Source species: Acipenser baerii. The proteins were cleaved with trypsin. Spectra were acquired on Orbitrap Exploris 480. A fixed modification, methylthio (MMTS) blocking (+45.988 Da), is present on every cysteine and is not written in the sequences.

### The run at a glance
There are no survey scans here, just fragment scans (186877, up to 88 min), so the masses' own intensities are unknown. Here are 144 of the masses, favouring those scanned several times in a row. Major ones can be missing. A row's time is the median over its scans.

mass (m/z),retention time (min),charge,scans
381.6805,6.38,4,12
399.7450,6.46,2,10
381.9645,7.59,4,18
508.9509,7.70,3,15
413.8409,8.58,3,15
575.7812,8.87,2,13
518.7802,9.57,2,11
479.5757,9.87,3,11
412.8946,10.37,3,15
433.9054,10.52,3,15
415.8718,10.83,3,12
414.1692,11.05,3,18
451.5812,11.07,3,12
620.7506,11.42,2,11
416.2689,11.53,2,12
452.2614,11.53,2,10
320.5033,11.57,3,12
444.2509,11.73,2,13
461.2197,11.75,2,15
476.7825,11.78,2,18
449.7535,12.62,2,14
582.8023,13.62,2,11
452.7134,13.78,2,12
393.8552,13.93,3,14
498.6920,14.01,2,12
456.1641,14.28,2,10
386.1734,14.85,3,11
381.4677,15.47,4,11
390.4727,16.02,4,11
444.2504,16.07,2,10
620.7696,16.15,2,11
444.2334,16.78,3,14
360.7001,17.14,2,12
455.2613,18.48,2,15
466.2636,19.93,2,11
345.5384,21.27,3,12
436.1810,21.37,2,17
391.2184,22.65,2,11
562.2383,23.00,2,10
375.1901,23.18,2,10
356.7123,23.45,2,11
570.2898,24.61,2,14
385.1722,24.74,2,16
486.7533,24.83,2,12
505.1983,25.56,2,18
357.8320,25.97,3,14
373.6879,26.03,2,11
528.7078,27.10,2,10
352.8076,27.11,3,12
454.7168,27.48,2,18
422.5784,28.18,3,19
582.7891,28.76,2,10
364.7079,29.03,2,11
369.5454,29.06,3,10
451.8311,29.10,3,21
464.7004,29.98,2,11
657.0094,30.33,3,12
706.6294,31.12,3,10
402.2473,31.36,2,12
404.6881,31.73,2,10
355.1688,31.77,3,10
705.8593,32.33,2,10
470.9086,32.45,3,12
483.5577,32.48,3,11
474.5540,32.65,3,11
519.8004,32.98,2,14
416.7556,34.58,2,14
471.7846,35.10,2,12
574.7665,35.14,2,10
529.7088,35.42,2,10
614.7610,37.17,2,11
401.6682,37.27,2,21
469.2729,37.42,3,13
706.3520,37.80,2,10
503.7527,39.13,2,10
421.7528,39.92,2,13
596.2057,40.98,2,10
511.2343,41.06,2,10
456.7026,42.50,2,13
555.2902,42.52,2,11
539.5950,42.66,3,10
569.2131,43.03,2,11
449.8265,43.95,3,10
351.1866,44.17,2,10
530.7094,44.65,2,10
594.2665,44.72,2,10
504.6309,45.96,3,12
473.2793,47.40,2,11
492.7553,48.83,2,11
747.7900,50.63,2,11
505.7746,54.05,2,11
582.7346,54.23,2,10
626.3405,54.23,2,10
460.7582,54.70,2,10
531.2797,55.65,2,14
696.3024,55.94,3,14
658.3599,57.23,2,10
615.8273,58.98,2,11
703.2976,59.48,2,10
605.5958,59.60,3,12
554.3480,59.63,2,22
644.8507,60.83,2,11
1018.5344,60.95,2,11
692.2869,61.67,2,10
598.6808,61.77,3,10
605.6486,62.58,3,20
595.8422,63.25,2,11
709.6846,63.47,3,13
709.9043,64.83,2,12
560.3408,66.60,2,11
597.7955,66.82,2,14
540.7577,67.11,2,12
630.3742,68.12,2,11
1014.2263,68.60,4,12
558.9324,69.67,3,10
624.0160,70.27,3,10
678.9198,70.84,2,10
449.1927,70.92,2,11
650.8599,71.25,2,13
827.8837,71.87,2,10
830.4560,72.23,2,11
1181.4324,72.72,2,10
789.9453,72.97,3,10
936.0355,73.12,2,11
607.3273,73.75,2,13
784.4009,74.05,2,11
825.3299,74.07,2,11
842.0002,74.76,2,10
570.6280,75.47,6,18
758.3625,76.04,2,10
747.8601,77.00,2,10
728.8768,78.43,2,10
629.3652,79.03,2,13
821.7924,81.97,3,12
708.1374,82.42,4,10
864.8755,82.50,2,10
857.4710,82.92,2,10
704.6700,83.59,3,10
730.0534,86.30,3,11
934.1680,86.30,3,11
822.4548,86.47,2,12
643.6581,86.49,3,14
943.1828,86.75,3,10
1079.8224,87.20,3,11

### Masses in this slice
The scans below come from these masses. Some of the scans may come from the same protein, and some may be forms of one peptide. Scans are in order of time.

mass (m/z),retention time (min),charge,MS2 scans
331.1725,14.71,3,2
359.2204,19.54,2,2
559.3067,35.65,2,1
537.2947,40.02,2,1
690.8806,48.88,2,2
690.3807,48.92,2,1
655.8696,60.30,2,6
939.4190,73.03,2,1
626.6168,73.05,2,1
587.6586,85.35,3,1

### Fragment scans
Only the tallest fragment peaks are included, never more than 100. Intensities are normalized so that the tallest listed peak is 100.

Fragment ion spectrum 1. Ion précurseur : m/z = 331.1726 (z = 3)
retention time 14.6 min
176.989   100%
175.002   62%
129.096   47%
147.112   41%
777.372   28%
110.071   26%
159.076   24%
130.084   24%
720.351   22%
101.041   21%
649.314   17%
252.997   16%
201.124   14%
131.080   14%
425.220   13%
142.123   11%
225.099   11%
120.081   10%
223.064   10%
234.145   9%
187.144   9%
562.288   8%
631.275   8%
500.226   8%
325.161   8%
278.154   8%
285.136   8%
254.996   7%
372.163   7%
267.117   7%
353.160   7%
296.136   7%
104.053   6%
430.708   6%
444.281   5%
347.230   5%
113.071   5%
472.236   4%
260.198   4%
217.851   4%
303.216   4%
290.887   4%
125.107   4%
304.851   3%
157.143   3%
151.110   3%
Peak identities: {"147.112": "y1+ +K", "278.154": "y2+ +M", "425.220": "y3+ +F", "649.314": "y5+ +SH", "325.161": "y5++", "720.351": "y6+ +A", "777.372": "y7+ +G", "130.084": "y1-NH3+", "430.708": "y8-H2O++", "187.144": "a2+", "296.136": "internal-ASH", "353.160": "internal-GASH", "104.053": "imm M", "110.071": "imm H", "120.081": "imm F"}
Putative peptide: LTGASHFMK - 99%
From: a variant or close relative of Acyl carrier protein (EOD39_1579, A0A444U9Y1, Acipenser ruthenus)

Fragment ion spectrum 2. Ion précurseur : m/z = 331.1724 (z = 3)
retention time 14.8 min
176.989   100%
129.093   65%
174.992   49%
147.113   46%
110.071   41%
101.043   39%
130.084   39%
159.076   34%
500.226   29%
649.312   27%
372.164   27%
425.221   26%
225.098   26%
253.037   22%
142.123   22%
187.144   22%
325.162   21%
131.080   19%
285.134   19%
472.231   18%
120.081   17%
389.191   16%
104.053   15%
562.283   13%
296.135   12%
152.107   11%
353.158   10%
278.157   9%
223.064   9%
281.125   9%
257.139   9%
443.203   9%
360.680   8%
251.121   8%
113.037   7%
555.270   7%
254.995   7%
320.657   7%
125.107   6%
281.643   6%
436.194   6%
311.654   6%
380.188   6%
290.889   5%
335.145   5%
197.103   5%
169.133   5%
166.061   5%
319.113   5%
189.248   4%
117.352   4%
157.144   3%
The same precursor as scan 1 and at about the same time. Shared peaks include scan 1's y1+, y2+, y3+, y5+ and y5++.
Peak identities: {"147.113": "y1+ +K", "278.157": "y2+ +M", "425.221": "y3+ +F", "562.283": "y4+ +H", "281.643": "y4++", "649.312": "y5+ +S", "325.162": "y5++", "360.680": "y6++ +A", "389.191": "y7++ +G", "130.084": "y1-NH3+", "380.188": "y7-H2O++", "187.144": "a2+", "296.135": "internal-ASH", "353.158": "internal-GASH", "443.203": "internal-ASHF", "104.053": "imm M", "110.071": "imm H", "120.081": "imm F"}
Putative peptide: LTGASHFMK - 99%
From: a variant or close relative of Acyl carrier protein (EOD39_1579, A0A444U9Y1, Acipenser ruthenus)

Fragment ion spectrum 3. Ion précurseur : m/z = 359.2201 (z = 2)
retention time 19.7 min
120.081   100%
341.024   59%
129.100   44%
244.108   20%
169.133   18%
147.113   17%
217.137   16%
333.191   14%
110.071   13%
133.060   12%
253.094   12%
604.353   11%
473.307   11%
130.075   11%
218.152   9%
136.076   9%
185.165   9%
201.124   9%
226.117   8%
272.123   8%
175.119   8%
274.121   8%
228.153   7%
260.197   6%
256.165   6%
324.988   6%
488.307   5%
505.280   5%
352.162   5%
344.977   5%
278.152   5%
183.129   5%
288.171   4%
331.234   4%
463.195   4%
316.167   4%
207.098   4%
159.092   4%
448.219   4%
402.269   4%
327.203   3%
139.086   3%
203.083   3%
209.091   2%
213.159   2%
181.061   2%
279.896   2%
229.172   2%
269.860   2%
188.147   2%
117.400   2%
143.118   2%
Peak identities: {"147.113": "y1+ +K", "218.152": "y2+ +A", "331.234": "y3+ +L", "402.269": "y4+ +A", "473.307": "y5+ +A", "604.353": "y6+ +M", "316.167": "b3+ +IMA", "201.124": "y2-NH3+", "217.137": "a2+", "288.171": "a3+"}
Putative peptide: IMAALAK - 98%
From: Electron transfer flavoprotein subunit beta (EOD39_21263, A0A444UT85, Acipenser ruthenus)

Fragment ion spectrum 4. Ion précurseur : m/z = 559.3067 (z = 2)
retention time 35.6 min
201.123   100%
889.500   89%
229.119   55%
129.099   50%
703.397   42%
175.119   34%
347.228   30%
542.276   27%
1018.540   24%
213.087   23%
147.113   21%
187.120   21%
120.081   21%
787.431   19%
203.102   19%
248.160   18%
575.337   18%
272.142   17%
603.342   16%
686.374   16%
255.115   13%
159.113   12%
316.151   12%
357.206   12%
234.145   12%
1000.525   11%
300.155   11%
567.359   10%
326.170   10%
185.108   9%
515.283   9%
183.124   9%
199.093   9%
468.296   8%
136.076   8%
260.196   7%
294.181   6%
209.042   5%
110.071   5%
Peak identities: {"147.113": "y1+ +K", "248.160": "y2+ +T", "347.228": "y3+ +V", "575.337": "y5+ +DL", "703.397": "y6+ +Q", "889.500": "y8+ +SV", "1018.540": "y9+ +E", "229.119": "b2+ +VE", "316.151": "b3+ +S", "686.374": "y6-NH3+", "1000.525": "y9-H2O+", "201.123": "a2+"}
Putative peptide: VESVQDLVTK - 99%
From: Electron transfer flavoprotein subunit beta (EOD39_21263, A0A444UT85, Acipenser ruthenus)

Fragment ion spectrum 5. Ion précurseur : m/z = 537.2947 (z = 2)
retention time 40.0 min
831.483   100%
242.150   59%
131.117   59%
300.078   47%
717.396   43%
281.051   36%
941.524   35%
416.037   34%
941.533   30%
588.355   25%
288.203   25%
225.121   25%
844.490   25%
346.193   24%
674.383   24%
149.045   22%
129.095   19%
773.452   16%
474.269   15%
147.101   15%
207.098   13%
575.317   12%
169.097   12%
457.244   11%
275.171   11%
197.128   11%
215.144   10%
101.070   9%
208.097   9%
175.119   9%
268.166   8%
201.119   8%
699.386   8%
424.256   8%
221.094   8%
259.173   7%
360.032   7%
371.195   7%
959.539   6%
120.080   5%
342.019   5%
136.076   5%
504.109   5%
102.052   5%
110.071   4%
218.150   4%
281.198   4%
Peak identities: {"175.119": "y1+ +R", "288.203": "y2+ +L", "474.269": "y4+ +AD", "575.317": "y5+ +T", "674.383": "y6+ +V", "773.452": "y7+ +V", "844.490": "y8+ +A", "941.533": "y9+ +P", "457.244": "y4-NH3+"}
Putative peptide: MPAVVTADLR with an M+1 precursor - 99%
From: Electron transfer flavoprotein subunit beta (EOD39_21263, A0A444UT85, Acipenser ruthenus)

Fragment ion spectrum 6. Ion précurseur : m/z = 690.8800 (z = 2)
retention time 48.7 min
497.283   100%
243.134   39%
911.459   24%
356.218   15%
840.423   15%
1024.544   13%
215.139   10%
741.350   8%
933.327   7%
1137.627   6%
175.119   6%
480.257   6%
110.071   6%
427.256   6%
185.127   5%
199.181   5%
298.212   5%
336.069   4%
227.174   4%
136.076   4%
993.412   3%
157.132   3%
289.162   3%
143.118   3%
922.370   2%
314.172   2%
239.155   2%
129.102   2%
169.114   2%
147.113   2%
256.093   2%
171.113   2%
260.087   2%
Peak identities: {"175.119": "y1+ +R", "497.283": "y4+ +PPQ", "741.350": "y6+ +ED", "840.423": "y7+ +V", "911.459": "y8+ +A", "1024.544": "y9+ +L", "1137.627": "y10+ +I", "243.134": "b2+ +LE", "356.218": "b3+ +I", "480.257": "y4-NH3+", "215.139": "a2+", "143.118": "internal-AV-CO", "157.132": "internal-LA-CO", "171.113": "internal-AV", "185.127": "internal-LA", "199.181": "internal-IL-CO", "227.174": "internal-IL", "298.212": "internal-ILA", "427.256": "internal-EILA"}
Putative peptide: LEILAVEDPPQR with an M+1 precursor - 99%
From: Electron transfer flavoprotein subunit beta (EOD39_21263, A0A444UT85, Acipenser ruthenus)

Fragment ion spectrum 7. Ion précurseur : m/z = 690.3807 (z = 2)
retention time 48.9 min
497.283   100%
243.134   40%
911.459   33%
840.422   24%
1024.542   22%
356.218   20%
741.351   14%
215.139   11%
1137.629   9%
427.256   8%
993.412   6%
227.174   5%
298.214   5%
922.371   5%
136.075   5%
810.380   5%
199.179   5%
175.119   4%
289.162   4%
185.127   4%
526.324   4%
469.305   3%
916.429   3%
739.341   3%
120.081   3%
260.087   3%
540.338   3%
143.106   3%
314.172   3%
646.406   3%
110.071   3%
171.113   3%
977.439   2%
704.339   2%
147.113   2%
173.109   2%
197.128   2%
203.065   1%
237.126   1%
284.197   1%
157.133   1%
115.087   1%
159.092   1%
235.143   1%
Peak identities: {"175.119": "y1+ +R", "497.283": "y4+ +PPQ", "741.351": "y6+ +ED", "840.422": "y7+ +V", "911.459": "y8+ +A", "1024.542": "y9+ +L", "1137.629": "y10+ +I", "243.134": "b2+ +LE", "356.218": "b3+ +I", "469.305": "b4+ +L", "540.338": "b5+ +A", "215.139": "a2+", "157.133": "internal-LA-CO", "171.113": "internal-AV", "185.127": "internal-LA", "199.179": "internal-IL-CO", "227.174": "internal-IL", "284.197": "internal-LAV", "298.214": "internal-ILA", "427.256": "internal-EILA"}
Putative peptide: LEILAVEDPPQR - 99%
From: Electron transfer flavoprotein subunit beta (EOD39_21263, A0A444UT85, Acipenser ruthenus)

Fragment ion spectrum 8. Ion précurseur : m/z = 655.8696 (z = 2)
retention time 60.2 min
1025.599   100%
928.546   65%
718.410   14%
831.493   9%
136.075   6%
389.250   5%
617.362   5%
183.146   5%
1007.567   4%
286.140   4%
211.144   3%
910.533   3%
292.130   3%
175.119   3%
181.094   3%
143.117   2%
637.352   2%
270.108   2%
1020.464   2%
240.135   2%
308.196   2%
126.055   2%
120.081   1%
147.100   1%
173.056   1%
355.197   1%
Peak identities: {"175.119": "y1+ +R", "389.250": "y3+ +TI", "617.362": "y5+ +LD", "718.410": "y6+ +T", "831.493": "y7+ +L", "928.546": "y8+ +P", "1025.599": "y9+ +P", "173.056": "b2+ +GD", "286.140": "b3+ +L", "910.533": "y8-H2O+", "211.144": "internal-LP", "308.196": "internal-LPP", "637.352": "internal-PPLTLD"}
Putative peptide: GDLPPLTLDTIR - 99%
From: Acyl carrier protein (EOD39_1579, A0A444U9Y1, Acipenser ruthenus)

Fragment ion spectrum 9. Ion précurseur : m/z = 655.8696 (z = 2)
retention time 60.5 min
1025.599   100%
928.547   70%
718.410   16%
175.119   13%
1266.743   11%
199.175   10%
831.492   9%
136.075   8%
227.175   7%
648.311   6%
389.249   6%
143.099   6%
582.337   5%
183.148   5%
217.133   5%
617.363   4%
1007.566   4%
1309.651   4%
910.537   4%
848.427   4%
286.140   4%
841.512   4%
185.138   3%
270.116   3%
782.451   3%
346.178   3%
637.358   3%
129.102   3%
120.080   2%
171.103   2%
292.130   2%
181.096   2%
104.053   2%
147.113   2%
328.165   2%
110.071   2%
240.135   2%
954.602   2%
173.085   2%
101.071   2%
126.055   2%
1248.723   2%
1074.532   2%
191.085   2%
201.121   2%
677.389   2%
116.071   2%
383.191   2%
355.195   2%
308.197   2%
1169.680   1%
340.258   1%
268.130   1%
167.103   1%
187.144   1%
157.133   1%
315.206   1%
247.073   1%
The same precursor as scan 8 and at about the same time. Shared peaks include that scan's b3+, y1+, y3+, y5+, y6+, y7+, y8+ and y9+.
Peak identities: {"175.119": "y1+ +R", "389.249": "y3+ +TI", "617.363": "y5+ +LD", "718.410": "y6+ +T", "831.492": "y7+ +L", "928.547": "y8+ +P", "1025.599": "y9+ +P", "286.140": "b3+ +GDL", "383.191": "b4+ +P", "910.537": "y8-H2O+", "268.130": "b3-H2O+", "355.195": "a4+", "308.197": "internal-LPP", "637.358": "internal-PPLTLD"}
Putative peptide: GDLPPLTLDTIR - 99%
From: Acyl carrier protein (EOD39_1579, A0A444U9Y1, Acipenser ruthenus)

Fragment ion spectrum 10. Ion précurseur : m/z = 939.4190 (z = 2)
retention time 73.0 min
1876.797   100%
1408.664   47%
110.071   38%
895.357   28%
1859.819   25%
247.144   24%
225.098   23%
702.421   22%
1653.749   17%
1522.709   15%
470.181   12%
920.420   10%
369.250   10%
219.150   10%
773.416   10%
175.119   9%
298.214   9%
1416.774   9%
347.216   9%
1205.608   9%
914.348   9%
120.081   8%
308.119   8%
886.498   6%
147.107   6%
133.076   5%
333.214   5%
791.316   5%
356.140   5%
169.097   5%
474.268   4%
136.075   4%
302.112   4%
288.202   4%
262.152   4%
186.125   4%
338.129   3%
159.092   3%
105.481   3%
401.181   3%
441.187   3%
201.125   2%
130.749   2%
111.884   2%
Peak identities: {"175.119": "y1+ +R", "474.268": "y4+ +EAV", "773.416": "y7+ +AVE", "886.498": "y8+ +I", "1408.664": "y12+", "1522.709": "y13+ +N", "1653.749": "y14+ +M", "225.098": "b2+ +HS", "356.140": "b3+ +M", "470.181": "b4+ +N", "338.129": "b3-H2O+", "110.071": "imm H", "120.081": "imm F"}
Putative peptide: HSMNPFCEIAVEEAVR - 90%
From: Electron transfer flavoprotein subunit beta (EOD39_21263, A0A444UT85, Acipenser ruthenus)

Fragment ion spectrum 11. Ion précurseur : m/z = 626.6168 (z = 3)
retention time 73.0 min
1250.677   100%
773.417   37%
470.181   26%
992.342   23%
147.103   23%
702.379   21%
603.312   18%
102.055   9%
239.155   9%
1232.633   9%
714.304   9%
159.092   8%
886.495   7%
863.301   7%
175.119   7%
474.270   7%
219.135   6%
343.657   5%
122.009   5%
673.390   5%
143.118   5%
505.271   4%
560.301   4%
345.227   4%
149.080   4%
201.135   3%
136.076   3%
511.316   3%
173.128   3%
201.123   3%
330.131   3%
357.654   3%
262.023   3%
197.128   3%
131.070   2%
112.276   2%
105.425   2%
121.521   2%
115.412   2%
The same neutral mass as scan 10, in a different charge state and at about the same time. The peaks in common include scan 10's b4+, y1+, y4+, y7+ and y8+.
Peak identities: {"175.119": "y1+ +R", "345.227": "y3+ +AV", "474.270": "y4+ +E", "603.312": "y5+ +E", "702.379": "y6+ +V", "773.417": "y7+ +A", "886.495": "y8+ +I", "470.181": "b4+", "714.304": "b6+ +PF", "357.654": "b6++", "863.301": "b7+ +C", "992.342": "b8+ +E", "330.131": "internal-EEA", "102.055": "imm E"}
Putative peptide: HSMNPFCEIAVEEAVR - 99%
From: Electron transfer flavoprotein subunit beta (EOD39_21263, A0A444UT85, Acipenser ruthenus)

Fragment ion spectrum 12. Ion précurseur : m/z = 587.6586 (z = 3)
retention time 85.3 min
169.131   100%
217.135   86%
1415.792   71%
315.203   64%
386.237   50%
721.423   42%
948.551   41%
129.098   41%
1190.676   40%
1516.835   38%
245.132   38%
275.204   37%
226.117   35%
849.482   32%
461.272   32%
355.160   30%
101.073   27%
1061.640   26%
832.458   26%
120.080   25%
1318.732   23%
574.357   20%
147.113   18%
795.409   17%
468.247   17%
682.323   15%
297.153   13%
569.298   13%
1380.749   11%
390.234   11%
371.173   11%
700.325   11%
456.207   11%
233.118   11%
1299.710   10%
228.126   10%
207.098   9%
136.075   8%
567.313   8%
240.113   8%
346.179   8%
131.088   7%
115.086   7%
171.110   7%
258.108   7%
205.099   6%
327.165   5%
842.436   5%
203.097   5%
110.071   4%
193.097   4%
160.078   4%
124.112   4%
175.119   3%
Peak identities: {"147.113": "y1+ +K", "275.204": "y2+ +K", "390.234": "y3+ +D", "461.272": "y4+ +A", "574.357": "y5+ +I", "721.423": "y6+ +F", "849.482": "y7+ +Q", "948.551": "y8+ +V", "1061.640": "y9+ +I", "1190.676": "y10+ +E", "1318.732": "y11+ +Q", "1415.792": "y12+ +P", "1516.835": "y13+ +T", "245.132": "b2+ +LM", "346.179": "b3+ +T", "832.458": "y7-NH3+", "682.323": "b6-H2O+", "795.409": "b7-H2O+", "217.135": "a2+", "226.117": "internal-PQ", "258.108": "internal-QE", "327.165": "internal-TPQ", "355.160": "internal-PQE", "456.207": "internal-TPQE", "468.247": "internal-PQEI", "567.313": "internal-PQEIV", "120.080": "imm F"}
Putative peptide: LMTPQEIVQFIADKK - 99%
From: Acyl carrier protein (EOD39_1579, A0A444U9Y1, Acipenser ruthenus)

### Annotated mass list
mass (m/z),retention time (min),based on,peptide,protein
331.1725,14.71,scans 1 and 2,LTGASHFMK,a variant or close relative of Acyl carrier protein (A0A444U9Y1)
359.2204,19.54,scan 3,IMAALAK,Electron transfer flavoprotein subunit beta (A0A444UT85)
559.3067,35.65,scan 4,VESVQDLVTK,Electron transfer flavoprotein subunit beta (A0A444UT85)
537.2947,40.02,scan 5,MPAVVTADLR with an M+1 precursor,Electron transfer flavoprotein subunit beta (A0A444UT85)
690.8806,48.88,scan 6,LEILAVEDPPQR with an M+1 precursor,Electron transfer flavoprotein subunit beta (A0A444UT85)
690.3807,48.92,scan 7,LEILAVEDPPQR,Electron transfer flavoprotein subunit beta (A0A444UT85)
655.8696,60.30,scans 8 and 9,GDLPPLTLDTIR,Acyl carrier protein (A0A444U9Y1)
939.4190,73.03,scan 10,HSMNPFCEIAVEEAVR,Electron transfer flavoprotein subunit beta (A0A444UT85)
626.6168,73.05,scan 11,HSMNPFCEIAVEEAVR,Electron transfer flavoprotein subunit beta (A0A444UT85)
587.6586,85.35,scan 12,LMTPQEIVQFIADKK,Acyl carrier protein (A0A444U9Y1)

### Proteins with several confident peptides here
- Scans 1, 2, 8, 9 and 12: 3 peptides of Acyl carrier protein (EOD39_1579, A0A444U9Y1, Acipenser ruthenus) or of its close relatives.
- Scans 3, 4, 5, 6, 7, 10 and 11: 5 peptides of Electron transfer flavoprotein subunit beta (EOD39_21263, A0A444UT85, Acipenser ruthenus). These scans cover residues 35-50, 106-112, 176-185, 221-232 and 238-247 of its 254 residues.